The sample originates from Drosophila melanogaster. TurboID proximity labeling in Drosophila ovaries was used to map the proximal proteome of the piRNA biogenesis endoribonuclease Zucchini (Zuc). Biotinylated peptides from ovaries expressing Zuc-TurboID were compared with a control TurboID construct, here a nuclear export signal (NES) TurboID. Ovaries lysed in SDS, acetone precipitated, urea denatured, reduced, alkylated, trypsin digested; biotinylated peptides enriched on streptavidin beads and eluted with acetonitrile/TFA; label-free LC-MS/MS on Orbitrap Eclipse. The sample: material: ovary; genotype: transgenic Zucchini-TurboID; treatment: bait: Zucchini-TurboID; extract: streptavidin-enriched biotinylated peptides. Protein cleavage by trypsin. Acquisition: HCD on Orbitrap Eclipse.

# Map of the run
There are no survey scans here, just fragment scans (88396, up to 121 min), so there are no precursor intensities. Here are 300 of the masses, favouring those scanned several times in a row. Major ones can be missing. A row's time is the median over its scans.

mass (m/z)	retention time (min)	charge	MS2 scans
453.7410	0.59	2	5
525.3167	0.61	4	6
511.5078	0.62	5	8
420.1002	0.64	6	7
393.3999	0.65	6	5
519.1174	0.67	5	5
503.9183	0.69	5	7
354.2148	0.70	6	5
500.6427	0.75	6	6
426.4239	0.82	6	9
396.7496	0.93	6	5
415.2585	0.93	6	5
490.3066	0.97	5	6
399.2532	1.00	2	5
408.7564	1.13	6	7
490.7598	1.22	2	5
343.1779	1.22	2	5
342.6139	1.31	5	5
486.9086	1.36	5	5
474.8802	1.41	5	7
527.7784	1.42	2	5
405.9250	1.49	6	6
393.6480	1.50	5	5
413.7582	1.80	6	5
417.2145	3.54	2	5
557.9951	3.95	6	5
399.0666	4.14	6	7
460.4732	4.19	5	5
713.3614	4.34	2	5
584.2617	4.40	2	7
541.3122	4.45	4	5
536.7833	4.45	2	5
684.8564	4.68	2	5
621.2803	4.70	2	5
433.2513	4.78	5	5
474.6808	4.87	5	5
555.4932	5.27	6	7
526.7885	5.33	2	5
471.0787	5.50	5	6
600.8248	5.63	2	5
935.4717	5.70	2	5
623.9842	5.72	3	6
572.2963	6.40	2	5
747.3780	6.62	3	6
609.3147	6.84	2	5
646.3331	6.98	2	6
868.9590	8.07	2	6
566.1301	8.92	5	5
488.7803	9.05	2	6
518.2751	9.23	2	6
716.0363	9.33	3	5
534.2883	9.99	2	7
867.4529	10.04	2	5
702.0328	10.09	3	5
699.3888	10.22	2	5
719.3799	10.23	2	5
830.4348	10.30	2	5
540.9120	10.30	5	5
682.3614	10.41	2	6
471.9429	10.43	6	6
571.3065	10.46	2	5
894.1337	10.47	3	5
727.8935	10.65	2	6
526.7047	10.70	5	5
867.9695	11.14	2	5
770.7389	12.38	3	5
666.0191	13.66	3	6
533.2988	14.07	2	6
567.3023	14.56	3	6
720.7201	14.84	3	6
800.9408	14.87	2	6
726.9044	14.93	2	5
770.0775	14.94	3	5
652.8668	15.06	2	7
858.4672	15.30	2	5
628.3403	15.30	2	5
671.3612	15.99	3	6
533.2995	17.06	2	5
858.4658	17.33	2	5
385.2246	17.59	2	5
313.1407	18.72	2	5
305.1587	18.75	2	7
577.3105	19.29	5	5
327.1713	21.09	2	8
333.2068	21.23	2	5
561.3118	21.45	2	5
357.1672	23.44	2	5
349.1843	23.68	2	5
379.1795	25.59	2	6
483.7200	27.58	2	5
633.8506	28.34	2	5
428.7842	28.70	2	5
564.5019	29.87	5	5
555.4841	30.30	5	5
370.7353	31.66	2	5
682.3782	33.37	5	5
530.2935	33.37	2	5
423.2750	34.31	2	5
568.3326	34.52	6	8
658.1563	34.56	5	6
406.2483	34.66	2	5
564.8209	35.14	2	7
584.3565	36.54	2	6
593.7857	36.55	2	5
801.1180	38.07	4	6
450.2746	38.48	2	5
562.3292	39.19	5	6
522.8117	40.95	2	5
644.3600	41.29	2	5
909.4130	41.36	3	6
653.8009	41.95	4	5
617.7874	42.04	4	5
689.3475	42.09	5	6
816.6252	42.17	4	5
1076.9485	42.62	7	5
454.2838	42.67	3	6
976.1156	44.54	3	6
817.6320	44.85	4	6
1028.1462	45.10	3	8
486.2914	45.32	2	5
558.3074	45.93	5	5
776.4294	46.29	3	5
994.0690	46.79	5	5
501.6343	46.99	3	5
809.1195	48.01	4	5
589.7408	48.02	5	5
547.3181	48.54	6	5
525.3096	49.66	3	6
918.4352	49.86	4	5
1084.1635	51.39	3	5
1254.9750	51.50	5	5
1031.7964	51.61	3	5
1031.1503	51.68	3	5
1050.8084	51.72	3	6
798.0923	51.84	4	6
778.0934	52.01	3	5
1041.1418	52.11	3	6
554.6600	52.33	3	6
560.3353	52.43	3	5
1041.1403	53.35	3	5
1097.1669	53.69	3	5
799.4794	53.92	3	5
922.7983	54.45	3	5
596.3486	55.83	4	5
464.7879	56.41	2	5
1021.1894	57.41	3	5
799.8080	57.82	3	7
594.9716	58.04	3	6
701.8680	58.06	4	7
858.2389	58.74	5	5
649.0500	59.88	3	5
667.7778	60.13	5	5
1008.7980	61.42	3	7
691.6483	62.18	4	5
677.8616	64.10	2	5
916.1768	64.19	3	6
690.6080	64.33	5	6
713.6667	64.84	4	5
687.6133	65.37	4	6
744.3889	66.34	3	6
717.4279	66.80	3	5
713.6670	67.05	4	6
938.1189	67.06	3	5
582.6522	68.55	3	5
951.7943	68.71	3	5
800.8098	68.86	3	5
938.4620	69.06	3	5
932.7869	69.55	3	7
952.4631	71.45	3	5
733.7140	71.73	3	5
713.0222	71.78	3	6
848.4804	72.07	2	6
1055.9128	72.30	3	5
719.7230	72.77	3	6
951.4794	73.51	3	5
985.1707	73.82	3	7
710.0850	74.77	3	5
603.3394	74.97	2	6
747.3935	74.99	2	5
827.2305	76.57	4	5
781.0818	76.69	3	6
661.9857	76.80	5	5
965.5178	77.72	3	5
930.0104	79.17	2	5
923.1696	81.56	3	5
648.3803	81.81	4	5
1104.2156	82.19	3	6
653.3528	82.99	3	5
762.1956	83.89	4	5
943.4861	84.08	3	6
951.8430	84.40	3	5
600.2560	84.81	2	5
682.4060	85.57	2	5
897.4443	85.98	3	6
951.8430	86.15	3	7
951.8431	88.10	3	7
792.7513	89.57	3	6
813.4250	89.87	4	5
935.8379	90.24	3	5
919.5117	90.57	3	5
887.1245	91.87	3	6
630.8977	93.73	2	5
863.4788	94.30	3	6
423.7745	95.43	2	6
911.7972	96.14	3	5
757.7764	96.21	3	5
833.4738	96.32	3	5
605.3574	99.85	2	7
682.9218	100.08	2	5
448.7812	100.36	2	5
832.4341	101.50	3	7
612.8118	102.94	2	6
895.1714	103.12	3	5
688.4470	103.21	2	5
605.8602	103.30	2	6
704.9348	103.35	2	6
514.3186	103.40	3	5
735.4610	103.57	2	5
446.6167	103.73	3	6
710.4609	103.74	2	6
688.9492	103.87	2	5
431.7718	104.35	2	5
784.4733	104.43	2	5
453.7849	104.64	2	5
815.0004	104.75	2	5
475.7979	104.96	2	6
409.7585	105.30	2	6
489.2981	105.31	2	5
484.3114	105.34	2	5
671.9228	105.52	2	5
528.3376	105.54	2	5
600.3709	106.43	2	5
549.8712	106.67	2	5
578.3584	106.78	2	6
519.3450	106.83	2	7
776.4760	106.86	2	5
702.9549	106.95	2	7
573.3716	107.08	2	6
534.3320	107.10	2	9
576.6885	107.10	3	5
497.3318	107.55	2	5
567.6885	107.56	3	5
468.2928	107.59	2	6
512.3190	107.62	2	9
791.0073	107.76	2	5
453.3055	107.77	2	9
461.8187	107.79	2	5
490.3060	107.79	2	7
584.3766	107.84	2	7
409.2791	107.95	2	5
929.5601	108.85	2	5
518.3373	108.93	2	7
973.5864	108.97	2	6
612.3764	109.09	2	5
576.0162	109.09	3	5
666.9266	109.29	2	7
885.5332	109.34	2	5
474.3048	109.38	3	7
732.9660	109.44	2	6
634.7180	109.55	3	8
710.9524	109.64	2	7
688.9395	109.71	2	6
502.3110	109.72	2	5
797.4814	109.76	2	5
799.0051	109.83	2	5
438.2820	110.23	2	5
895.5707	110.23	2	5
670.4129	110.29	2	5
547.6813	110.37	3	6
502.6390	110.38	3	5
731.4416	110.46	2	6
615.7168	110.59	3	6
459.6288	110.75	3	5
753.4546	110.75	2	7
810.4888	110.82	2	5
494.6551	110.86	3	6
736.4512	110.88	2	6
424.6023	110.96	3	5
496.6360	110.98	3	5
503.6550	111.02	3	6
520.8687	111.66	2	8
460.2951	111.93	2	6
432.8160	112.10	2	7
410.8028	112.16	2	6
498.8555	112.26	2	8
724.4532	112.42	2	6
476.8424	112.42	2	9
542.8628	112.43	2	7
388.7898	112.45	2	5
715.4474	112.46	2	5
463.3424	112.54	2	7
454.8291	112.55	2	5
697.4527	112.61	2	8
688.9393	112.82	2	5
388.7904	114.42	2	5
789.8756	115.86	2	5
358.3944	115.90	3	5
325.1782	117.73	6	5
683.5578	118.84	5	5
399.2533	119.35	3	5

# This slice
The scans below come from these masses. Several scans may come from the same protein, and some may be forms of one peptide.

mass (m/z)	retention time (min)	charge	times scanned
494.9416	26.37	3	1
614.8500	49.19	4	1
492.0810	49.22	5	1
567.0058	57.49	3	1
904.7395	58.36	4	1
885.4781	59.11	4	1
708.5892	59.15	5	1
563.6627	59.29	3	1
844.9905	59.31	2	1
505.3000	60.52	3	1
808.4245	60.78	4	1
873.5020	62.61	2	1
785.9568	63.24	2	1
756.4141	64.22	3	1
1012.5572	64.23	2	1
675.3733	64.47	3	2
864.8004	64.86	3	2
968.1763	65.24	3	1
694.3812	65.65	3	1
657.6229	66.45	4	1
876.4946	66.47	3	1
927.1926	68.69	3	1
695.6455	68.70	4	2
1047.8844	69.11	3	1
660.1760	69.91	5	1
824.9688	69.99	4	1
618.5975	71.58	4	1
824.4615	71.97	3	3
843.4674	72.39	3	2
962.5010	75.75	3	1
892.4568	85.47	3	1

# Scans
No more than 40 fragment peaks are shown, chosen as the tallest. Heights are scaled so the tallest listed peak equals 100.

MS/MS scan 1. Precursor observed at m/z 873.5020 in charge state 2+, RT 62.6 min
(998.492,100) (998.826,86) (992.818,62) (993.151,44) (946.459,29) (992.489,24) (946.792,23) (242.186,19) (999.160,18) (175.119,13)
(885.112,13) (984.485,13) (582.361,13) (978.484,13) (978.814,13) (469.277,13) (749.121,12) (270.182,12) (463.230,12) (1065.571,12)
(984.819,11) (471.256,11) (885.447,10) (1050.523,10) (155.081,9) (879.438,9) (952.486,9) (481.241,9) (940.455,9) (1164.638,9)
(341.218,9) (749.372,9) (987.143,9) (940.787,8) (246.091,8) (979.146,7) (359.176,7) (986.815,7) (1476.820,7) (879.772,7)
Candidate: [Carbamidomethyl]-VLAQLVIAYAQFQPK (0.35)
Fragment ions: [(952.486, "y_8"), (1065.571, "y_9"), (1164.638, "y_10"), (1476.820, "y_13"), (270.182, "b_2"), (341.218, "b_3"), (469.277, "b_4"), (582.361, "b_5"), (242.186, "a_2")]

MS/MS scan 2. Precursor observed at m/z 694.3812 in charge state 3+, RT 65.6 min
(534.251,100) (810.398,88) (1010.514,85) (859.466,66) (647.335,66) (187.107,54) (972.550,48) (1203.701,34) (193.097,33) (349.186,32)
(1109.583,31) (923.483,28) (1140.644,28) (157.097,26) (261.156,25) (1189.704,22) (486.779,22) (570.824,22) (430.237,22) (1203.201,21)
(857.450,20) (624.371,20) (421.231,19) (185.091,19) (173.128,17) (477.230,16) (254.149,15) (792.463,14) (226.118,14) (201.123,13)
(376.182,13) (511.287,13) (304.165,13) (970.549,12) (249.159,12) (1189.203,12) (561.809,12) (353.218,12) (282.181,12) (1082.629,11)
Candidate: YK[Carbamidomethyl]PGVVSALVSLYLGTDNK (0.40); or [Carbamidomethyl]-YKPGVVSALVSLYLGTDNK (0.30)
The site of the modification is ambiguous.
Fragment ions (top candidate): [(261.156, "y_2"), (376.182, "y_3"), (477.230, "y_4"), (534.251, "y_5"), (647.335, "y_6"), (810.398, "y_7"), (923.483, "y_8"), (1010.514, "y_9"), (1109.583, "y_10"), (349.186, "b_2"), (859.466, "b_8"), (430.237, "b_8(2+)"), (972.550, "b_9"), (486.779, "b_9(2+)"), (421.231, "b_8-18(2+)"), (1140.644, "b_11-18"), (570.824, "b_11-18(2+)"), (157.097, "internal GV"), (173.128, "internal SL-28"), (187.107, "internal VS"), (201.123, "internal SL"), (254.149, "internal PGV"), (353.218, "internal PGVV"), (511.287, "internal PGVVSA")]

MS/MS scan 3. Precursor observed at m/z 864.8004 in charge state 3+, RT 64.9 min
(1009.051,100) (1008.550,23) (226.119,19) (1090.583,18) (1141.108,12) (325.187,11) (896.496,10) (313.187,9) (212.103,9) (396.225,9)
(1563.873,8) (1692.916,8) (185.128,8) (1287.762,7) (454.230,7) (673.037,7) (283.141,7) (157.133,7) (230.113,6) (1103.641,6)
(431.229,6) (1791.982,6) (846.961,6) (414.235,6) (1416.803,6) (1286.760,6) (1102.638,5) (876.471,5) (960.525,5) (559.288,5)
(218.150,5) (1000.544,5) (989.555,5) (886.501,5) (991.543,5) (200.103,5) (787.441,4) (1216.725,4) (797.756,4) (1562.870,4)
Candidate: LAQTYPQVEFEALLIRC[Carbamidomethyl]TQLAK (0.90)
Fragment ions: [(218.150, "y_2"), (876.471, "y_7"), (989.555, "y_8"), (1102.638, "y_9"), (1286.760, "y_11"), (1562.870, "y_13"), (1008.550, "y_17(2+)"), (185.128, "b_2"), (313.187, "b_3"), (414.235, "b_4"), (396.225, "b_4-18"), (559.288, "b_5-18"), (157.133, "a_2"), (325.187, "internal PQV"), (454.230, "internal PQVE"), (1103.641, "y_9+i"), (1287.762, "y_11+i")]

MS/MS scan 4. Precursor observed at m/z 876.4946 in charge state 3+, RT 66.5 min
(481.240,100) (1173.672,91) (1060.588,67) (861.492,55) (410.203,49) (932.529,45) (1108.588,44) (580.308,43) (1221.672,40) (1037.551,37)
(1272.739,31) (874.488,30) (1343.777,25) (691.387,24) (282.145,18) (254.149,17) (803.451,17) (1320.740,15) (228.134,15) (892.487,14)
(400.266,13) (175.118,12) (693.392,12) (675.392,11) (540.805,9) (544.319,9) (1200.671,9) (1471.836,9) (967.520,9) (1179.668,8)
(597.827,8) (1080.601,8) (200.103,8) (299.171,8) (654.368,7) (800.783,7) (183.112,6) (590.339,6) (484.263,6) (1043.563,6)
Candidate: LNPNDTKVLAQLVIAYAQFQPKR (0.99)
Fragment ions: [(175.118, "y_1"), (400.266, "y_3"), (675.392, "y_5"), (803.451, "y_6"), (874.488, "y_7"), (1037.551, "y_8"), (1108.588, "y_9"), (1221.672, "y_10"), (1320.740, "y_11"), (1200.671, "y_21(2+)"), (800.783, "y_21(3+)"), (228.134, "b_2"), (597.827, "b_11(2+)"), (654.368, "b_12(2+)")]

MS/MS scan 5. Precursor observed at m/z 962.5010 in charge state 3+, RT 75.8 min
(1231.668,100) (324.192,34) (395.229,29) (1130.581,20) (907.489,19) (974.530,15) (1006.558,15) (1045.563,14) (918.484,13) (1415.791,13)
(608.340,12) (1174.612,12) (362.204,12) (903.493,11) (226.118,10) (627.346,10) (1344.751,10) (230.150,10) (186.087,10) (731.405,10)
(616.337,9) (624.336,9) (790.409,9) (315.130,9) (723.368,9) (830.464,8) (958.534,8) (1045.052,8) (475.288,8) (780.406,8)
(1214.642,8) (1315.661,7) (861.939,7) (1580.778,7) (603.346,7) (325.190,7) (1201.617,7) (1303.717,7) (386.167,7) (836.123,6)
Candidate: [Gln->pyro-Glu]-QVIALNNC[Carbamidomethyl]LLALYTNAGDQVQQLSQK (0.90)
Fragment ions: [(362.204, "y_3"), (475.288, "y_4"), (603.346, "y_5"), (731.405, "y_6"), (958.534, "y_8"), (1130.581, "y_10"), (1201.617, "y_11"), (1315.661, "y_12"), (324.192, "b_3"), (395.229, "b_4")]
Probably mixed in: GQEAKLYLAAEKQEYIVATVTKAIPQVALDLNFSK, charge 4, m/z 963.28; its peaks: b_2 186.087, b_3 315.130, b_4 386.167, y_5 608.340, b_6 627.346, y_6 723.368, b_7 790.409, b_8 903.493, y_8 907.489, b_9 974.530, y_9 1006.558, b_10 1045.563, b_11 1174.612, y_11 1231.668, y_12 1344.751, y_13 1415.791

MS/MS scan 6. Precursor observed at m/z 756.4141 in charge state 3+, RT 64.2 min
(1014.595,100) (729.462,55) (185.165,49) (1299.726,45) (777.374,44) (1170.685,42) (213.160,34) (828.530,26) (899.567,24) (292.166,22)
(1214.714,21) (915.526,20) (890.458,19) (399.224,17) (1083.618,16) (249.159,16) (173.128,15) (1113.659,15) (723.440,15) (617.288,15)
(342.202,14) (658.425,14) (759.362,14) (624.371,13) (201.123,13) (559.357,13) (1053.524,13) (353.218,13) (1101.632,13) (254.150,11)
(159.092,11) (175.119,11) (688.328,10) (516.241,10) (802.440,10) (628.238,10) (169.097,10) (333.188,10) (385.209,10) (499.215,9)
Candidate: YKPGVVSALVSLYLGTDNKTAA (0.90)
Fragment ions: [(777.374, "y_8"), (890.458, "y_9"), (1053.524, "y_10"), (292.166, "b_2"), (802.440, "b_8"), (915.526, "b_9"), (1014.595, "b_10"), (1101.632, "b_11"), (1214.714, "b_12"), (759.362, "y_8-18"), (1083.618, "b_11-18"), (254.150, "internal PGV"), (353.218, "internal PGVV")]

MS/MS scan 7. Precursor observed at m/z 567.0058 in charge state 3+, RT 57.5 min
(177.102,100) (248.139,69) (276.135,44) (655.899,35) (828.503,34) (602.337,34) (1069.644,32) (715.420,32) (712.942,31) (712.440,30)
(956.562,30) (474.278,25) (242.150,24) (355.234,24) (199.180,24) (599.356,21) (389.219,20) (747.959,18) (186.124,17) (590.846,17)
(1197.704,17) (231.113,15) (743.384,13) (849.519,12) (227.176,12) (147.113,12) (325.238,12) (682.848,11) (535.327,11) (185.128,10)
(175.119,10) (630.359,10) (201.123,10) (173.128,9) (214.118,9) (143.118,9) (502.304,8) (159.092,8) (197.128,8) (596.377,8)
Candidate: [Carbamidomethyl]-FAIIQLQLLQGNRK (0.85)
Fragment ions: [(147.113, "y_1"), (474.278, "y_4"), (602.337, "y_5"), (715.420, "y_6"), (828.503, "y_7"), (956.562, "y_8"), (1069.644, "y_9"), (535.327, "y_9(2+)"), (1197.704, "y_10"), (599.356, "y_10(2+)"), (655.899, "y_11(2+)"), (712.440, "y_12(2+)"), (747.959, "y_13(2+)"), (276.135, "b_2"), (389.219, "b_3"), (502.304, "b_4"), (630.359, "b_5"), (590.846, "y_10-17(2+)"), (177.102, "a_1"), (248.139, "a_2"), (185.128, "internal AI"), (199.180, "internal II-28"), (227.176, "internal II"), (242.150, "internal IQ"), (355.234, "internal IIQ"), (712.942, "y_12(2+)+i")]

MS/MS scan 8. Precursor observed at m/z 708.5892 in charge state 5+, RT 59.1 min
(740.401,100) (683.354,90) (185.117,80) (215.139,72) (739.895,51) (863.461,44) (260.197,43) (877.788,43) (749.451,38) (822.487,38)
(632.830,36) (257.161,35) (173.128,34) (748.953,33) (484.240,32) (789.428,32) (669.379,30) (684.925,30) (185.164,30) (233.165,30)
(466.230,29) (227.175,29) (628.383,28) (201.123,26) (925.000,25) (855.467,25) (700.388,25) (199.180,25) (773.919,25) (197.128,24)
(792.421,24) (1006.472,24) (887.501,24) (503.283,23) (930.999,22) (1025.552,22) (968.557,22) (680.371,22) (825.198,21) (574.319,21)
Candidate: ELSTALQQFSKDKTISAIVLTGSEKAFAAGADIK (0.90)
Fragment ions: [(260.197, "y_2"), (503.283, "y_5"), (574.319, "y_6"), (792.421, "y_8"), (863.461, "y_9"), (632.830, "y_13(2+)"), (683.354, "y_14(2+)"), (739.895, "y_15(2+)"), (789.428, "y_16(2+)"), (484.240, "b_5-18"), (215.139, "a_2")]

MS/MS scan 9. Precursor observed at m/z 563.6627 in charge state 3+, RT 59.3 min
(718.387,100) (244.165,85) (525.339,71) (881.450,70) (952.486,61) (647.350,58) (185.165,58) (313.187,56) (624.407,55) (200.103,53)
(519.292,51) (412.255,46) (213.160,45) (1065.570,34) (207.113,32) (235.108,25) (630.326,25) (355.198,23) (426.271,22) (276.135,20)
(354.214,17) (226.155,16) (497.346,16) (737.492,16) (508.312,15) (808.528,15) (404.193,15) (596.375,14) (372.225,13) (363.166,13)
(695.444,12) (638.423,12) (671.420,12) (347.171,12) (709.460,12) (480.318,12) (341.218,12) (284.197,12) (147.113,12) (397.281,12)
Candidate: VLAQLVIAYAQFQPK (0.99)
Fragment ions: [(147.113, "y_1"), (244.165, "y_2"), (372.225, "y_3"), (519.292, "y_4"), (647.350, "y_5"), (718.387, "y_6"), (881.450, "y_7"), (952.486, "y_8"), (1065.570, "y_9"), (213.160, "b_2"), (284.197, "b_3"), (412.255, "b_4"), (525.339, "b_5"), (624.407, "b_6"), (737.492, "b_7"), (808.528, "b_8"), (226.155, "y_2-18"), (354.214, "y_3-18"), (355.198, "y_3-17"), (630.326, "y_5-17"), (508.312, "b_5-17"), (185.165, "a_2"), (497.346, "a_5"), (200.103, "internal AQ"), (207.113, "internal AY-28"), (235.108, "internal AY"), (276.135, "internal QF"), (313.187, "internal LAQ"), (341.218, "internal QLV"), (347.171, "internal AQF"), (363.166, "internal YAQ"), (397.281, "internal LVIA"), (404.193, "internal QFQ"), (426.271, "internal LAQL")]

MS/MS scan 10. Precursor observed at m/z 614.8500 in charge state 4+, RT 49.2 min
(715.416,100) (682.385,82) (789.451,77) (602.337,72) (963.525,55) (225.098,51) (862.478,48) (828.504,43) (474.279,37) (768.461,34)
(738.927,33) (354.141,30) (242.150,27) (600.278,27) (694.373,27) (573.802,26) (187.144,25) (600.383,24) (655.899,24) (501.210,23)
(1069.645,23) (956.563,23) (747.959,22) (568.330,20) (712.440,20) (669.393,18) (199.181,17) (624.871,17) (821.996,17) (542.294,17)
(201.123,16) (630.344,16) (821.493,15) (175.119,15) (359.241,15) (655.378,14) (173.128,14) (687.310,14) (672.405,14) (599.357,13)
Relative to scan 7, this peptide measures about 757.38 Da heavier. Recurring here: that scan's y_6, y_7, y_8, y_9, y_10(2+), y_11(2+), y_12(2+) and y_13(2+).
Candidate: SHEFVSKFAIIQLQLLQGNRK (0.99)
Fragment ions: [(474.279, "y_4"), (602.337, "y_5"), (715.416, "y_6"), (828.504, "y_7"), (956.563, "y_8"), (1069.645, "y_9"), (599.357, "y_10(2+)"), (655.899, "y_11(2+)"), (712.440, "y_12(2+)"), (747.959, "y_13(2+)"), (821.493, "y_14(2+)"), (225.098, "b_2"), (354.141, "b_3"), (501.210, "b_4"), (600.278, "b_5"), (687.310, "b_6"), (573.802, "b_10(2+)"), (630.344, "b_11(2+)"), (694.373, "b_12(2+)"), (862.478, "b_15-18(2+)"), (242.150, "internal IQ"), (821.996, "y_14(2+)+i")]
Probably mixed in: ILKAGGEVLTFDQLALR, charge 3, m/z 615.36; its peaks: y_1 175.119, y_3 359.241, y_5 600.383, b_7 669.393, b_8 768.461, y_8 963.525

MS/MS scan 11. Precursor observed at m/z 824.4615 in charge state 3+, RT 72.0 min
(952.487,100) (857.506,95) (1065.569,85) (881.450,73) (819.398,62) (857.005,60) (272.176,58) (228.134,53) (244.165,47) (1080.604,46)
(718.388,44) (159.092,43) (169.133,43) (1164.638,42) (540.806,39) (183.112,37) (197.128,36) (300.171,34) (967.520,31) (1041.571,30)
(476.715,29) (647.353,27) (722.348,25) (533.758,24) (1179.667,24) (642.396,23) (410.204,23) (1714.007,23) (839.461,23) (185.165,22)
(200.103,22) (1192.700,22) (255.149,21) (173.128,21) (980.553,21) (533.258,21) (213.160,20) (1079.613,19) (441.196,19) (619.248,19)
Relative to scan 4, this peptide measures about 156.10 Da lighter. Recurring here: scan 4's b_2. Moved by the same mass: that scan's y_3 to 244.165 (y_2 here), y_6 to 647.353 (y_5 here), y_7 to 718.388 (y_6 here), y_8 to 881.450 (y_7 here), y_9 to 952.487 (y_8 here).
Candidate: LNPNDTKVLAQLVIAYAQFQPK (0.90)
Fragment ions: [(244.165, "y_2"), (647.353, "y_5"), (718.388, "y_6"), (881.450, "y_7"), (952.487, "y_8"), (1065.569, "y_9"), (1164.638, "y_10"), (228.134, "b_2"), (1041.571, "b_19-18(2+)")]

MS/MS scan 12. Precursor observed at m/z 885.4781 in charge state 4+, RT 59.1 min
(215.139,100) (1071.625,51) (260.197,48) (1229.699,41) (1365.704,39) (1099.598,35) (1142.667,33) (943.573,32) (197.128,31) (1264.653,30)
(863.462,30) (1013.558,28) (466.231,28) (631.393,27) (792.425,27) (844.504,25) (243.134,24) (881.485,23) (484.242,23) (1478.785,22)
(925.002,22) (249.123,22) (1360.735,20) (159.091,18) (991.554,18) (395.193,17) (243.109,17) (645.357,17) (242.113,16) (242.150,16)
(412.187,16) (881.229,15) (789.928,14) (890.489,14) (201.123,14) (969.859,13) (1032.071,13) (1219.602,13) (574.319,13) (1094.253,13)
Same neutral mass as scan 8, at another charge and at about the same time. Shared peaks include scan 8's y_2, y_6, y_8 and y_9.
Candidate: ELSTALQQFSKDKTISAIVLTGSEKAFAAGADIK (0.90)
Fragment ions: [(260.197, "y_2"), (574.319, "y_6"), (645.357, "y_7"), (792.425, "y_8"), (863.462, "y_9"), (991.554, "y_10"), (1264.653, "y_13"), (1365.704, "y_14"), (1478.785, "y_15"), (881.485, "y_18(2+)"), (1032.071, "y_21(2+)"), (1099.598, "y_32(3+)"), (243.134, "b_2"), (484.242, "b_5-18"), (215.139, "a_2"), (881.229, "parent-17(4+)"), (201.123, "internal LS"), (242.150, "internal LQ")]
Probably mixed in: TFYMSAGAVNVPIVFR, charge 2, m/z 886.46; its peaks: b_2 249.123, b_3 412.187, y_5 631.393, y_7 844.504, y_8 943.573, y_10 1071.625, y_11 1142.667, y_12 1229.699, y_13 1360.735

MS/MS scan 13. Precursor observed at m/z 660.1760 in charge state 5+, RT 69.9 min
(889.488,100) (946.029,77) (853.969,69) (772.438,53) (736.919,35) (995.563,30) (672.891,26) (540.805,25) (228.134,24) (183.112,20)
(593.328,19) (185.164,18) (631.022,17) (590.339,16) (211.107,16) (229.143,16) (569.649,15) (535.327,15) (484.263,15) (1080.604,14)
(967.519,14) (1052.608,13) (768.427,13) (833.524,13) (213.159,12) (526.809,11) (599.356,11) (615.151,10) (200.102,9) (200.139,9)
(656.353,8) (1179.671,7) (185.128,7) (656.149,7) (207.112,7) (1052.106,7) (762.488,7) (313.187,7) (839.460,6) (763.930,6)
Candidate: LNPNDTKVLAQLVIAYAQFQPKRALELSR (0.90)
Fragment ions: [(535.327, "y_9(2+)"), (599.356, "y_10(2+)"), (672.891, "y_11(2+)"), (736.919, "y_12(2+)"), (772.438, "y_13(2+)"), (853.969, "y_14(2+)"), (569.649, "y_14(3+)"), (889.488, "y_15(2+)"), (593.328, "y_15(3+)"), (946.029, "y_16(2+)"), (631.022, "y_16(3+)"), (1052.106, "y_18(2+)"), (228.134, "b_2"), (526.809, "y_9-17(2+)"), (763.930, "y_13-17(2+)"), (211.107, "b_2-17"), (200.139, "a_2"), (185.128, "internal LA"), (185.164, "internal VL-28"), (200.102, "internal AQ"), (213.159, "internal VL"), (313.187, "internal LAQ"), (1052.608, "y_18(2+)+i")]

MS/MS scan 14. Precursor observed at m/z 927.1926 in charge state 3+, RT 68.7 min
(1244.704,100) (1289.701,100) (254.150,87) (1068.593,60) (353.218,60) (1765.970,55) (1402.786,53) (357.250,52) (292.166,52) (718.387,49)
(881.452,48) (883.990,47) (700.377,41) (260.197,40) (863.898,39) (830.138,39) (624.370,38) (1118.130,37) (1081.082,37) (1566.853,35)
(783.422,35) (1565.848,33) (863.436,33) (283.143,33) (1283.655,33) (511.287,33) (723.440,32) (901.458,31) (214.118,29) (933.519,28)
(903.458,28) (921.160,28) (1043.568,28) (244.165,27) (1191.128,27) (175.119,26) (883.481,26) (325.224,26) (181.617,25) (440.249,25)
Relative to scan 6, the neutral mass is about 512.34 Da heavier. Recurring here: scan 6's b_2. Shifted by that mass: scan 6's y_8 to 1289.701 (y_13 here), y_9 to 1402.786 (y_14 here), y_10 to 1565.848 (y_15 here).
Candidate: YKPGVVSALVSLYLGTDNKTAASALLK (0.90)
Fragment ions: [(260.197, "y_2"), (1289.701, "y_13"), (1402.786, "y_14"), (1565.848, "y_15"), (783.422, "y_15(2+)"), (1765.970, "y_17"), (883.481, "y_17(2+)"), (1068.593, "y_21(2+)"), (1118.130, "y_22(2+)"), (1244.704, "y_25(2+)"), (830.138, "y_25(3+)"), (292.166, "b_2"), (1081.082, "b_21-17(2+)"), (254.150, "internal PGV"), (353.218, "internal PGVV"), (440.249, "internal PGVVS"), (511.287, "internal PGVVSA"), (883.990, "y_17(2+)+i"), (1566.853, "y_15+i")]

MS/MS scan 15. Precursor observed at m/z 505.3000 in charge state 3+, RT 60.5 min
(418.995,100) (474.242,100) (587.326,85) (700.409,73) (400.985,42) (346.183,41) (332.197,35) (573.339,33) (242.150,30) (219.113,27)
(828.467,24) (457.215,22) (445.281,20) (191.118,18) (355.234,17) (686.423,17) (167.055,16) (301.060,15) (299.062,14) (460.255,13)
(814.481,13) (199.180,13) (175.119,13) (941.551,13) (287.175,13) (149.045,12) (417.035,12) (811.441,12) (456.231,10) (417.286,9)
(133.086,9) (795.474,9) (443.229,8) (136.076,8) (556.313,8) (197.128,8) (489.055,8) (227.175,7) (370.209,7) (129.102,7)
Candidate: FAIIQLQLLQGNR (0.99)
Fragment ions: [(175.119, "y_1"), (346.183, "y_3"), (474.242, "y_4"), (587.326, "y_5"), (700.409, "y_6"), (828.467, "y_7"), (941.551, "y_8"), (219.113, "b_2"), (332.197, "b_3"), (445.281, "b_4"), (573.339, "b_5"), (686.423, "b_6"), (814.481, "b_7"), (456.231, "y_4-18"), (457.215, "y_4-17"), (811.441, "y_7-17"), (556.313, "b_5-17"), (191.118, "a_2"), (417.286, "a_4"), (199.180, "internal II-28"), (227.175, "internal II"), (242.150, "internal IQ"), (355.234, "internal IIQ"), (370.209, "internal QLQ")]

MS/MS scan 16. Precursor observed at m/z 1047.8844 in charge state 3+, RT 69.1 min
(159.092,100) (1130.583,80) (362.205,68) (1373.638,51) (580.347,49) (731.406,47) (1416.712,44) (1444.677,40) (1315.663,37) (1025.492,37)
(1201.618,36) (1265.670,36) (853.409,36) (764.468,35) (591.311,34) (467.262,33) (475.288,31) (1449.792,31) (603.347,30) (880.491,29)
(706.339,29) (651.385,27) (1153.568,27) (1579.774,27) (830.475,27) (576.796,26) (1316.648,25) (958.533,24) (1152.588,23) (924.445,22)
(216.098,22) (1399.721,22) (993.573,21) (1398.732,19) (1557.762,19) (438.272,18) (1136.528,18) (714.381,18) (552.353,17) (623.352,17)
Relative to scan 5, the neutral mass is about 256.15 Da heavier. Shared peaks include that scan's y_3, y_4, y_5, y_6, y_8, y_10, y_11 and y_12. Moved by the same mass: scan 5's b_3 to 580.347 (b_5 here), b_4 to 651.385 (b_6 here).
Candidate: [Gln->pyro-Glu]-QKQVIALNNC[Carbamidomethyl]LLALYTNAGDQVQQLSQK (0.99)
Fragment ions: [(362.205, "y_3"), (475.288, "y_4"), (603.347, "y_5"), (731.406, "y_6"), (830.475, "y_7"), (958.533, "y_8"), (1130.583, "y_10"), (1201.618, "y_11"), (1315.663, "y_12"), (1416.712, "y_13"), (1579.774, "y_14"), (467.262, "b_4"), (580.347, "b_5"), (651.385, "b_6"), (764.468, "b_7"), (1152.588, "b_10"), (576.796, "b_10(2+)"), (1265.670, "b_11"), (1449.792, "b_13"), (714.381, "y_6-17"), (552.353, "a_5"), (216.098, "internal TN")]

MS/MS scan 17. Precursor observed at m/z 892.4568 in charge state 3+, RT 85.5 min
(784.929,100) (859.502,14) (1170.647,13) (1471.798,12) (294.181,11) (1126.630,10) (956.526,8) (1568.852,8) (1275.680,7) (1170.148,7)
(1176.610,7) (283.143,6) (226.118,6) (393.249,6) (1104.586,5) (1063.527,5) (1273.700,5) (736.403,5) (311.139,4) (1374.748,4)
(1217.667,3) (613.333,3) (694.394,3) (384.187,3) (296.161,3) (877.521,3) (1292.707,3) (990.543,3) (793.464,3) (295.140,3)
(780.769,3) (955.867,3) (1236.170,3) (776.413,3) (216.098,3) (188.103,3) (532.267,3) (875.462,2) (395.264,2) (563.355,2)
Candidate: YFIDFALENPTFLNMPQLQFVK (0.90)
Fragment ions: [(393.249, "y_3"), (859.502, "y_7"), (990.543, "y_8"), (1104.586, "y_9"), (1217.667, "y_10"), (311.139, "b_2"), (283.143, "a_2")]

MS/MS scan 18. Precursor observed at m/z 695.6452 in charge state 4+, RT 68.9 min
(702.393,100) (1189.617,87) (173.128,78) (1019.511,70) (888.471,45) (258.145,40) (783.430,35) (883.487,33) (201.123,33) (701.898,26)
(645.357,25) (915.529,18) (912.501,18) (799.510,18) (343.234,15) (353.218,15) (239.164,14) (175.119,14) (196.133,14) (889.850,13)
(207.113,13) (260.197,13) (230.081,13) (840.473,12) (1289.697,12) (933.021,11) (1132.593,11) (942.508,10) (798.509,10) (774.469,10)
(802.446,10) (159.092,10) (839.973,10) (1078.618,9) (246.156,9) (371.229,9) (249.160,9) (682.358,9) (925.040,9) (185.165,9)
The same neutral mass as scan 14, in a different charge state and at about the same time. Shared peaks include that scan's y_2, y_13, y_15(2+) and y_17(2+).
Candidate: YKPGVVSALVSLYLGTDNKTAASALLK (0.90)
Fragment ions: [(260.197, "y_2"), (774.469, "y_8"), (1289.697, "y_13"), (645.357, "y_13(2+)"), (701.898, "y_14(2+)"), (783.430, "y_15(2+)"), (839.973, "y_16(2+)"), (883.487, "y_17(2+)"), (933.021, "y_18(2+)"), (802.446, "b_8"), (915.529, "b_9"), (258.145, "internal VSA"), (353.218, "internal PGVV"), (371.229, "internal VSAL"), (840.473, "y_16(2+)+i")]

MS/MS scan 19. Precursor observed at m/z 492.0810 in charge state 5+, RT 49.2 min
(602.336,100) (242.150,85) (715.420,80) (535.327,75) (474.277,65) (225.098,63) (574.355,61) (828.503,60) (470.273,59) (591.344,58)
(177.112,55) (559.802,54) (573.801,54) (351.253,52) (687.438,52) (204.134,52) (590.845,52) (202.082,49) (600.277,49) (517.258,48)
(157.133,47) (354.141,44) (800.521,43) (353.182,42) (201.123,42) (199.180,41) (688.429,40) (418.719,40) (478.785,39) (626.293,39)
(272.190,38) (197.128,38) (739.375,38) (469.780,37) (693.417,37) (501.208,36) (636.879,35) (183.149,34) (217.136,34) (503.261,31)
The same neutral mass as scan 10, at another charge and at about the same time. Recurring here: scan 10's b_3, b_4, b_5, b_10(2+), y_4, y_5, y_6 and y_7.
Candidate: SHEFVSKFAIIQLQLLQGNRK (0.99)
Fragment ions: [(474.277, "y_4"), (602.336, "y_5"), (715.420, "y_6"), (828.503, "y_7"), (478.785, "y_8(2+)"), (535.327, "y_9(2+)"), (225.098, "b_2"), (354.141, "b_3"), (501.208, "b_4"), (600.277, "b_5"), (517.258, "b_9(2+)"), (573.801, "b_10(2+)"), (470.273, "y_8-17(2+)"), (590.845, "y_10-17(2+)"), (242.150, "internal IQ"), (591.344, "y_10-17(2+)+i")]

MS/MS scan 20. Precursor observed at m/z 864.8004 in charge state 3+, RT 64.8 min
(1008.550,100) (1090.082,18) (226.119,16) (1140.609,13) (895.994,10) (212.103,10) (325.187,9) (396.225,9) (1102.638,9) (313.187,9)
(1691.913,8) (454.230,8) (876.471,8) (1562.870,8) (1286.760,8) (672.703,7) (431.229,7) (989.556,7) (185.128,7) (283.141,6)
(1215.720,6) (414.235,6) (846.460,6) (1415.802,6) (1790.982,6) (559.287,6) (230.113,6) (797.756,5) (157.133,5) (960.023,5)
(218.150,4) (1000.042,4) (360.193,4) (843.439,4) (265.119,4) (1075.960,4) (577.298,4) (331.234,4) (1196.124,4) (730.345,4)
The same precursor as scan 3 and at about the same time. The peaks in common include that scan's b_4, y_2, y_7, y_8, y_9, y_11, y_13 and y_17(2+).
Candidate: LAQTYPQVEFEALLIRC[Carbamidomethyl]TQLAK (0.99)
Fragment ions: [(218.150, "y_2"), (331.234, "y_3"), (876.471, "y_7"), (989.556, "y_8"), (1102.638, "y_9"), (1215.720, "y_10"), (1286.760, "y_11"), (1415.802, "y_12"), (1562.870, "y_13"), (1691.913, "y_14"), (846.460, "y_14(2+)"), (1790.982, "y_15"), (895.994, "y_15(2+)"), (960.023, "y_16(2+)"), (1008.550, "y_17(2+)"), (1090.082, "y_18(2+)"), (1140.609, "y_19(2+)"), (185.128, "b_2"), (313.187, "b_3"), (414.235, "b_4"), (577.298, "b_5"), (1000.042, "y_17-17(2+)"), (1196.124, "y_20-17(2+)"), (396.225, "b_4-18"), (559.287, "b_5-18"), (157.133, "a_2"), (212.103, "internal QT-18"), (226.119, "internal PQ"), (230.113, "internal QT"), (265.119, "internal TY"), (325.187, "internal PQV"), (454.230, "internal PQVE"), (730.345, "internal PQVEFE")]

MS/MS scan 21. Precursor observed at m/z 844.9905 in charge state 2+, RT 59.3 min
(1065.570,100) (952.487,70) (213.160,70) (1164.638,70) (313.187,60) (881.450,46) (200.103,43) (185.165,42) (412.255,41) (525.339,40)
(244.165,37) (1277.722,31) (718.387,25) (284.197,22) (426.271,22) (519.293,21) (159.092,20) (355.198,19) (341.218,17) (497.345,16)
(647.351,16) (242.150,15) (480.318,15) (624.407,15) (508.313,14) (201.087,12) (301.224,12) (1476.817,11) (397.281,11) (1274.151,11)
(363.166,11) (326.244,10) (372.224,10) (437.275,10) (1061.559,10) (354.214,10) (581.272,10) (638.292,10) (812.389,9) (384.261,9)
The same neutral mass as scan 9, at another charge and at about the same time. The peaks in common include scan 9's y_2, y_3, y_4, y_5, y_6, y_7, y_8 and y_9.
Candidate: VLAQLVIAYAQFQPK (0.99)
Fragment ions: [(244.165, "y_2"), (372.224, "y_3"), (519.293, "y_4"), (647.351, "y_5"), (718.387, "y_6"), (881.450, "y_7"), (952.487, "y_8"), (1065.570, "y_9"), (1164.638, "y_10"), (1277.722, "y_11"), (1476.817, "y_13"), (213.160, "b_2"), (284.197, "b_3"), (412.255, "b_4"), (525.339, "b_5"), (624.407, "b_6"), (354.214, "y_3-18"), (355.198, "y_3-17"), (508.313, "b_5-17"), (185.165, "a_2"), (384.261, "a_4"), (497.345, "a_5"), (200.103, "internal AQ"), (242.150, "internal QL"), (313.187, "internal LAQ"), (326.244, "internal LVI"), (341.218, "internal QLV"), (363.166, "internal YAQ"), (397.281, "internal LVIA"), (426.271, "internal LAQL")]

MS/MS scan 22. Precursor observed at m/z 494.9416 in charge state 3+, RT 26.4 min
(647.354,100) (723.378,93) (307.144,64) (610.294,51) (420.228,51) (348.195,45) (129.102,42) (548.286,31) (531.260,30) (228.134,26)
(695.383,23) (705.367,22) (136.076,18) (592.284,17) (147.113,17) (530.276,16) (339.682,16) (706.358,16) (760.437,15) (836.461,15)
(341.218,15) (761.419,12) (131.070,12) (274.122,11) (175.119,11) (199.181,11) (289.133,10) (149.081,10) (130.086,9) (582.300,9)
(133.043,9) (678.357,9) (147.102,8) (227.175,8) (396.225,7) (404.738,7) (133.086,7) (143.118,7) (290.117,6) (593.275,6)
Candidate: IGTHSNLIVQLC[Carbamidomethyl]K (0.99)
Fragment ions: [(147.113, "y_1"), (307.144, "y_2"), (420.228, "y_3"), (548.286, "y_4"), (647.354, "y_5"), (760.437, "y_6"), (610.294, "b_6"), (723.378, "b_7"), (836.461, "b_8"), (129.102, "y_1-18"), (130.086, "y_1-17"), (289.133, "y_2-18"), (290.117, "y_2-17"), (530.276, "y_4-18"), (531.260, "y_4-17"), (592.284, "b_6-18"), (705.367, "b_7-18"), (706.358, "b_7-17"), (143.118, "a_2"), (582.300, "a_6"), (695.383, "a_7"), (199.181, "internal LI-28"), (227.175, "internal LI"), (228.134, "internal NL"), (274.122, "internal LC[Carbamidomethyl]"), (341.218, "internal NLI"), (133.043, "imm(C(cam))")]

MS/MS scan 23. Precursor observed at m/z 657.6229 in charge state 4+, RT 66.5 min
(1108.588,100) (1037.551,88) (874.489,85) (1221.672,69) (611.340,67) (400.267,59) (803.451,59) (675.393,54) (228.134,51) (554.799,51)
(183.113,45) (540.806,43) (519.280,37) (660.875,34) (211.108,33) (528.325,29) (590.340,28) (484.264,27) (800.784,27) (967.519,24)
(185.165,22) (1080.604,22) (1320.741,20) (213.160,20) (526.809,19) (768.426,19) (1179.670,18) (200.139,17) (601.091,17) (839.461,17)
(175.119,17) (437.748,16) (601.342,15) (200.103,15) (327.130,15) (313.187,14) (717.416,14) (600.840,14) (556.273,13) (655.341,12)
The same neutral mass as scan 4, in a different charge state and at about the same time. The peaks in common include that scan's y_5, y_6, y_7, y_8, y_9, y_10, y_11 and y_21(3+).
Candidate: LNPNDTKVLAQLVIAYAQFQPKR (0.99)
Fragment ions: [(175.119, "y_1"), (400.267, "y_3"), (528.325, "y_4"), (675.393, "y_5"), (803.451, "y_6"), (874.489, "y_7"), (437.748, "y_7(2+)"), (1037.551, "y_8"), (519.280, "y_8(2+)"), (1108.588, "y_9"), (554.799, "y_9(2+)"), (1221.672, "y_10"), (611.340, "y_10(2+)"), (1320.741, "y_11"), (660.875, "y_11(2+)"), (717.416, "y_12(2+)"), (768.426, "y_20(3+)"), (800.784, "y_21(3+)"), (600.840, "y_21(4+)"), (228.134, "b_2"), (211.108, "b_2-17"), (200.139, "a_2"), (185.165, "internal VL-28"), (200.103, "internal AQ"), (213.160, "internal VL"), (313.187, "internal LAQ"), (327.130, "internal PND"), (556.273, "internal PNDTK"), (655.341, "internal PNDTKV"), (601.091, "y_21(4+)+i"), (601.342, "y_21(4+)+2i")]

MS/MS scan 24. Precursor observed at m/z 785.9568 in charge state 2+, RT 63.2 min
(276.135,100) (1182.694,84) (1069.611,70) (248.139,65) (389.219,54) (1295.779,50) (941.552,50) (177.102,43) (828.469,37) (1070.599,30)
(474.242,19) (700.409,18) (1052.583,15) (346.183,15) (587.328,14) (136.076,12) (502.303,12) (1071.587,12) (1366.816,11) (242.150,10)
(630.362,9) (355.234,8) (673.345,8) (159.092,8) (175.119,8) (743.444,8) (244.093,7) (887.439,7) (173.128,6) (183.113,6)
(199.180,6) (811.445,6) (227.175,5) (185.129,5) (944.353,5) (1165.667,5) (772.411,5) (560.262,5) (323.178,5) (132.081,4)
Against scan 15, the neutral mass is about 57.02 Da heavier. Shared peaks include that scan's y_1, y_3, y_4, y_5, y_6, y_7 and y_8. Moved by the same mass: scan 15's b_2 to 276.135, b_3 to 389.219, b_4 to 502.303, b_5 to 630.362, b_6 to 743.444.
Candidate: [Carbamidomethyl]-FAIIQLQLLQGNR (0.85)
Fragment ions: [(175.119, "y_1"), (346.183, "y_3"), (474.242, "y_4"), (587.328, "y_5"), (700.409, "y_6"), (828.469, "y_7"), (941.552, "y_8"), (1069.611, "y_9"), (1182.694, "y_10"), (1295.779, "y_11"), (1366.816, "y_12"), (276.135, "b_2"), (389.219, "b_3"), (502.303, "b_4"), (630.362, "b_5"), (743.444, "b_6"), (811.445, "y_7-17"), (1052.583, "y_9-17"), (1165.667, "y_10-17"), (177.102, "a_1"), (248.139, "a_2"), (185.129, "internal AI"), (199.180, "internal II-28"), (227.175, "internal II"), (242.150, "internal IQ"), (355.234, "internal IIQ")]

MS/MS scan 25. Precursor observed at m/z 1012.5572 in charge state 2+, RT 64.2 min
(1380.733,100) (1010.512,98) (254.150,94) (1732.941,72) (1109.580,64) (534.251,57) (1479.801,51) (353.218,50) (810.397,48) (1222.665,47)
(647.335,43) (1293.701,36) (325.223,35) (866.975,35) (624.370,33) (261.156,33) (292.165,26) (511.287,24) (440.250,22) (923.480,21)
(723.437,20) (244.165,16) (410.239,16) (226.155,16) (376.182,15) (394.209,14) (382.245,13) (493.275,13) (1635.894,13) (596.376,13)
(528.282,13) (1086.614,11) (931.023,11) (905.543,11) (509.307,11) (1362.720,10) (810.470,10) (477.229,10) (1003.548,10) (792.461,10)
Relative to scan 6, this peptide measures about 243.12 Da lighter. Shared peaks include that scan's b_2. Moved by the same mass: scan 6's y_8 to 534.251 (y_5 here), y_9 to 647.335 (y_6 here), y_10 to 810.397 (y_7 here).
Candidate: YKPGVVSALVSLYLGTDNK (0.99)
Fragment ions: [(261.156, "y_2"), (376.182, "y_3"), (477.229, "y_4"), (534.251, "y_5"), (647.335, "y_6"), (810.397, "y_7"), (923.480, "y_8"), (1010.512, "y_9"), (1109.580, "y_10"), (1222.665, "y_11"), (1293.701, "y_12"), (1380.733, "y_13"), (1479.801, "y_14"), (1635.894, "y_16"), (1732.941, "y_17"), (866.975, "y_17(2+)"), (931.023, "y_18(2+)"), (292.165, "b_2"), (1362.720, "y_13-18"), (528.282, "b_5-17"), (1003.548, "parent-18(2+)"), (226.155, "internal KP"), (254.150, "internal PGV"), (353.218, "internal PGVV"), (382.245, "internal KPGV"), (440.250, "internal PGVVS"), (511.287, "internal PGVVSA")]

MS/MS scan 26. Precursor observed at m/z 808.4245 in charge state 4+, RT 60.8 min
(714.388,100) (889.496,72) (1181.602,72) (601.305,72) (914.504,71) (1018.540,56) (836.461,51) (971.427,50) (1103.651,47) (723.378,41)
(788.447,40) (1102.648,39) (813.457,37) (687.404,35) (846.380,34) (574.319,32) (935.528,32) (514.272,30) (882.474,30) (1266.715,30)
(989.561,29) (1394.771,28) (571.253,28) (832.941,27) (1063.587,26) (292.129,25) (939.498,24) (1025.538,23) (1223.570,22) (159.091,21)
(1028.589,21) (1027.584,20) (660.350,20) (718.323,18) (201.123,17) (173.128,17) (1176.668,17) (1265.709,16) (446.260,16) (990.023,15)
Candidate: IGTHSNLIVQLC[Carbamidomethyl]KEAVNTAYETTLQEGLK (0.99)
Fragment ions: [(446.260, "y_4"), (574.319, "y_5"), (687.404, "y_6"), (788.447, "y_7"), (889.496, "y_8"), (1018.540, "y_9"), (1181.602, "y_10"), (723.378, "b_7"), (836.461, "b_8"), (935.528, "b_9"), (1063.587, "b_10"), (1176.668, "b_11"), (832.941, "b_15(2+)"), (882.474, "b_16(2+)"), (939.498, "b_17(2+)"), (990.023, "b_18(2+)"), (660.350, "b_18(3+)"), (1025.538, "b_19(2+)")]
Probably mixed in: KLIEYQTLLYQITVISPNQR, charge 3, m/z 807.46; its peaks: y_4 514.272, y_5 601.305, y_6 714.388, y_7 813.457, y_8 914.504, b_8 989.561, y_9 1027.584, b_9 1102.648, b_10 1265.709

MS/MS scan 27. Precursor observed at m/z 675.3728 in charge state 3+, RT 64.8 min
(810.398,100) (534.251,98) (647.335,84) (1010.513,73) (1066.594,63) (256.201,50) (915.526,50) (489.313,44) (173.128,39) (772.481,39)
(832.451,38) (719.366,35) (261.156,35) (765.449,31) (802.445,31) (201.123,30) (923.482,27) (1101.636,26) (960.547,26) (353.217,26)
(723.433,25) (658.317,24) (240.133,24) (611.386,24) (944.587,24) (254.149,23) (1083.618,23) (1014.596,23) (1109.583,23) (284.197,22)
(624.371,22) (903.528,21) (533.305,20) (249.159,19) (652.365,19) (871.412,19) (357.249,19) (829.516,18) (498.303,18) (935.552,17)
The same neutral mass as scan 25, at another charge. Shared peaks include that scan's y_2, y_5, y_6, y_7, y_8, y_9 and y_10.
Candidate: YKPGVVSALVSLYLGTDNK (0.90)
Fragment ions: [(261.156, "y_2"), (534.251, "y_5"), (647.335, "y_6"), (810.398, "y_7"), (923.482, "y_8"), (1010.513, "y_9"), (1109.583, "y_10"), (802.445, "b_8"), (915.526, "b_9"), (1014.596, "b_10"), (1101.636, "b_11"), (1083.618, "b_11-18"), (173.128, "internal SL-28"), (201.123, "internal SL"), (254.149, "internal PGV"), (284.197, "internal ALV"), (353.217, "internal PGVV")]

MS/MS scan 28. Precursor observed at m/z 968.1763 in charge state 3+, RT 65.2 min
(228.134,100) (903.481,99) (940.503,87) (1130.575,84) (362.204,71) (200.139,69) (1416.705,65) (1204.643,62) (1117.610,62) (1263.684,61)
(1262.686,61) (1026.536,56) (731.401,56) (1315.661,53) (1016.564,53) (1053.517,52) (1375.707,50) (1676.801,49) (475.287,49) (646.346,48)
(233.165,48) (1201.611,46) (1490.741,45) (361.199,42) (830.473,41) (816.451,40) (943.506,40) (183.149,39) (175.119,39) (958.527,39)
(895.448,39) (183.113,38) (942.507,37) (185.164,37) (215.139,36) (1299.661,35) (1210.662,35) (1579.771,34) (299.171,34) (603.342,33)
Against scan 5, the neutral mass is about 17.03 Da heavier. Recurring here: scan 5's y_3, y_4, y_5, y_6, y_8, y_10, y_11 and y_12.
Candidate: QVIALNNC[Carbamidomethyl]LLALYTNAGDQVQQLSQK (0.99)
Fragment ions: [(362.204, "y_3"), (475.287, "y_4"), (603.342, "y_5"), (731.401, "y_6"), (830.473, "y_7"), (958.527, "y_8"), (1130.575, "y_10"), (1201.611, "y_11"), (1315.661, "y_12"), (1416.705, "y_13"), (1579.771, "y_14"), (228.134, "b_2"), (1026.536, "b_9"), (1210.662, "b_11"), (895.448, "b_8-18"), (200.139, "a_2"), (299.171, "internal ALN")]

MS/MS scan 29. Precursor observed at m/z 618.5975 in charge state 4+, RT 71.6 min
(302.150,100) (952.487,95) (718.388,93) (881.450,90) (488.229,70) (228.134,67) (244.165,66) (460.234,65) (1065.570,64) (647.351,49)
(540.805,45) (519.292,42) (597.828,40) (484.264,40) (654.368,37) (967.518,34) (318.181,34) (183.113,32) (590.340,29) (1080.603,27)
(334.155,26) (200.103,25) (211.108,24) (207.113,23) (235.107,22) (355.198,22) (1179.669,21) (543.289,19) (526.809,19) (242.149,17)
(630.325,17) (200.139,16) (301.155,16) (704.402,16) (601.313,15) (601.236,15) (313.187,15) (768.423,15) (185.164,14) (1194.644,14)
Same neutral mass as scan 11, in a different charge state and at about the same time. Shared peaks include scan 11's b_2, y_2, y_5, y_6, y_7, y_8 and y_9.
Candidate: LNPNDTKVLAQLVIAYAQFQPK (0.90)
Fragment ions: [(244.165, "y_2"), (519.292, "y_4"), (647.351, "y_5"), (718.388, "y_6"), (881.450, "y_7"), (952.487, "y_8"), (1065.570, "y_9"), (228.134, "b_2"), (1194.644, "b_11"), (597.828, "b_11(2+)"), (654.368, "b_12(2+)"), (355.198, "y_3-17"), (630.325, "y_5-17"), (211.108, "b_2-17"), (200.139, "a_2"), (200.103, "internal AQ"), (207.113, "internal AY-28"), (235.107, "internal AY"), (242.149, "internal QL"), (313.187, "internal LAQ")]

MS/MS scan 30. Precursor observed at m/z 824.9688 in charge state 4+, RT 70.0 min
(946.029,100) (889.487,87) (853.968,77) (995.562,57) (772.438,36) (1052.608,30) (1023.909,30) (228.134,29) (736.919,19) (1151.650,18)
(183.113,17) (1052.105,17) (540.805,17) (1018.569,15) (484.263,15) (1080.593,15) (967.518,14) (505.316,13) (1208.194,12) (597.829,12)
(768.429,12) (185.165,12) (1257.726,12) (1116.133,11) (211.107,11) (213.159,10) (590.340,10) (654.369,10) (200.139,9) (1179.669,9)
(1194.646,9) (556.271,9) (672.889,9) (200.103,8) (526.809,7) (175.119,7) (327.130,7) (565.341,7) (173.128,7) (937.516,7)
The same neutral mass as scan 13, at another charge and at about the same time. The peaks in common include scan 13's b_2, y_11(2+), y_12(2+), y_13(2+), y_14(2+), y_15(2+), y_16(2+) and y_18(2+).
Candidate: LNPNDTKVLAQLVIAYAQFQPKRALELSR (0.99)
Fragment ions: [(175.119, "y_1"), (672.889, "y_11(2+)"), (736.919, "y_12(2+)"), (772.438, "y_13(2+)"), (853.968, "y_14(2+)"), (889.487, "y_15(2+)"), (946.029, "y_16(2+)"), (1052.105, "y_18(2+)"), (1116.133, "y_19(2+)"), (1151.650, "y_20(2+)"), (1208.194, "y_21(2+)"), (1257.726, "y_22(2+)"), (1023.909, "y_27(3+)"), (228.134, "b_2"), (1194.646, "b_11"), (597.829, "b_11(2+)"), (654.369, "b_12(2+)"), (526.809, "y_9-17(2+)"), (937.516, "y_16-17(2+)"), (211.107, "b_2-17"), (200.139, "a_2"), (185.165, "internal VL-28"), (200.103, "internal AQ"), (213.159, "internal VL"), (327.130, "internal PND"), (556.271, "internal PNDTK"), (1052.608, "y_18(2+)+i")]

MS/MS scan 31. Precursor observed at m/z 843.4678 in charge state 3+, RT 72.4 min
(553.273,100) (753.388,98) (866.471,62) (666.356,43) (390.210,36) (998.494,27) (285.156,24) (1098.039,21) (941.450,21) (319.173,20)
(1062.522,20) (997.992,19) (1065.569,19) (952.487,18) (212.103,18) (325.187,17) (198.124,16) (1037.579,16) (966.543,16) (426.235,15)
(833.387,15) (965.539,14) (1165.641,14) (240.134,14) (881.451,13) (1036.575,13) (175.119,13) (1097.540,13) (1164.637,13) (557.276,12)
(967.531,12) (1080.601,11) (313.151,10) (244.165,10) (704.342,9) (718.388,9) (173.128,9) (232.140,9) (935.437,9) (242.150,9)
Candidate: [Carbamidomethyl]-LNPNDTKVLAQLVIAYAQFQPK (0.40)
Fragment ions: [(244.165, "y_2"), (718.388, "y_6"), (881.451, "y_7"), (952.487, "y_8"), (1065.569, "y_9"), (1164.637, "y_10"), (285.156, "b_2"), (1165.641, "y_10+i")]

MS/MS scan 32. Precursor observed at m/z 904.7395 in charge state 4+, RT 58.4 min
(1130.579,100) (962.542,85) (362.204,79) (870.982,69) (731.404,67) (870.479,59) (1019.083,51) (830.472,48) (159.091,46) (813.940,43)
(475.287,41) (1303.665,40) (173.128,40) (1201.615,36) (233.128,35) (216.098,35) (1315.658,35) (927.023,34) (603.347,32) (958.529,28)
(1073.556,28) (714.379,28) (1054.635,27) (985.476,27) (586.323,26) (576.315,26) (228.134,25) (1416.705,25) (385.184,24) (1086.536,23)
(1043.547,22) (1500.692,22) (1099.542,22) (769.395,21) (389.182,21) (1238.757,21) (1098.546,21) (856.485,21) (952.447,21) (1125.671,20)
Against scan 28, the neutral mass is about 713.42 Da heavier. The peaks in common include that scan's y_5, y_6, y_7, y_8, y_10, y_11, y_12 and y_13.
Candidate: LTSRQKQVIALNNC[Carbamidomethyl]LLALYTNAGDQVQQLSQK (0.99)
Fragment ions: [(362.204, "y_3"), (475.287, "y_4"), (603.347, "y_5"), (731.404, "y_6"), (830.472, "y_7"), (958.529, "y_8"), (1073.556, "y_9"), (1130.579, "y_10"), (1201.615, "y_11"), (1315.658, "y_12"), (1416.705, "y_13"), (1054.635, "b_9"), (1125.671, "b_10"), (1238.757, "b_11"), (813.940, "b_14(2+)"), (870.479, "b_15(2+)"), (927.023, "b_16(2+)"), (962.542, "b_17(2+)"), (1019.083, "b_18(2+)"), (714.379, "y_6-17"), (216.098, "internal TN"), (228.134, "internal QV"), (870.982, "b_15(2+)+i")]

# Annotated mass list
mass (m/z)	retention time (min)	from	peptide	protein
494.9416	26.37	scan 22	IGTHSNLIVQLC[Carbamidomethyl]K	Echs1
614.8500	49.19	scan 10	SHEFVSKFAIIQLQLLQGNRK	Srp72
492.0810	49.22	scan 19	SHEFVSKFAIIQLQLLQGNRK	Srp72
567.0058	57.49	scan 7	[Carbamidomethyl]-FAIIQLQLLQGNRK	Srp72
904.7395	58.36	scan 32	LTSRQKQVIALNNC[Carbamidomethyl]LLALYTNAGDQVQQLSQK	Srp72
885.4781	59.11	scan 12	ELSTALQQFSKDKTISAIVLTGSEKAFAAGADIK	Echs1
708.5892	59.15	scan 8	ELSTALQQFSKDKTISAIVLTGSEKAFAAGADIK	Echs1
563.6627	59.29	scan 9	VLAQLVIAYAQFQPK	Srp72
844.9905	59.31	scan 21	VLAQLVIAYAQFQPK	Srp72
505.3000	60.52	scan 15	FAIIQLQLLQGNR	Srp72
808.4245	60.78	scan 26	IGTHSNLIVQLC[Carbamidomethyl]KEAVNTAYETTLQEGLK	Echs1
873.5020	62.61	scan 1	[Carbamidomethyl]-VLAQLVIAYAQFQPK (only a guess)	Srp72, if the peptide is right
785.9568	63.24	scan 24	[Carbamidomethyl]-FAIIQLQLLQGNR	Srp72
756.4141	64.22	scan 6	YKPGVVSALVSLYLGTDNKTAA	Srp72
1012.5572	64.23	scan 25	YKPGVVSALVSLYLGTDNK	Srp72
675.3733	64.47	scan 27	YKPGVVSALVSLYLGTDNK	Srp72
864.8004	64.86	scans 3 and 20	LAQTYPQVEFEALLIRC[Carbamidomethyl]TQLAK	Srp72
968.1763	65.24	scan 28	QVIALNNC[Carbamidomethyl]LLALYTNAGDQVQQLSQK	Srp72
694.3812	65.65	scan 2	YK[Carbamidomethyl]PGVVSALVSLYLGTDNK (only a guess)	Srp72, if the peptide is right
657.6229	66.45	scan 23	LNPNDTKVLAQLVIAYAQFQPKR	Srp72
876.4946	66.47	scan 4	LNPNDTKVLAQLVIAYAQFQPKR	Srp72
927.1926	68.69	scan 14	YKPGVVSALVSLYLGTDNKTAASALLK	Srp72
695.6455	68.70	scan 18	YKPGVVSALVSLYLGTDNKTAASALLK	Srp72
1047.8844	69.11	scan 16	[Gln->pyro-Glu]-QKQVIALNNC[Carbamidomethyl]LLALYTNAGDQVQQLSQK	Srp72
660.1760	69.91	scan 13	LNPNDTKVLAQLVIAYAQFQPKRALELSR	Srp72
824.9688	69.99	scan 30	LNPNDTKVLAQLVIAYAQFQPKRALELSR	Srp72
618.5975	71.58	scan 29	LNPNDTKVLAQLVIAYAQFQPK	Srp72
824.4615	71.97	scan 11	LNPNDTKVLAQLVIAYAQFQPK	Srp72
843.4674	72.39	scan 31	[Carbamidomethyl]-LNPNDTKVLAQLVIAYAQFQPK (only a guess)	Srp72, if the peptide is right
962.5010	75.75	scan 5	[Gln->pyro-Glu]-QVIALNNC[Carbamidomethyl]LLALYTNAGDQVQQLSQK	Srp72
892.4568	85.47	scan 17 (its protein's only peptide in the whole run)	YFIDFALENPTFLNMPQLQFVK	HIP-R (rests on one peptide)

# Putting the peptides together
- Scans 3, 4, 5, 6, 7, 9, 10, 11, 13, 14, 15, 16, 18, 19, 20, 21, 23, 24, 25, 27, 28, 29, 30 and 32: 14 peptides of Signal recognition particle subunit SRP72 (Srp72, Q5BHY9). These scans cover residues 291-344, 364-384, 398-424 and 470-498 of its 650 residues. Scans 1, 2 and 31 may belong here too.
- Scans 8, 12, 22 and 26: 3 peptides of Probable enoyl-CoA hydratase, mitochondrial (Echs1, Q7JR58). These scans cover residues 73-106 and 234-262 of its 295 residues.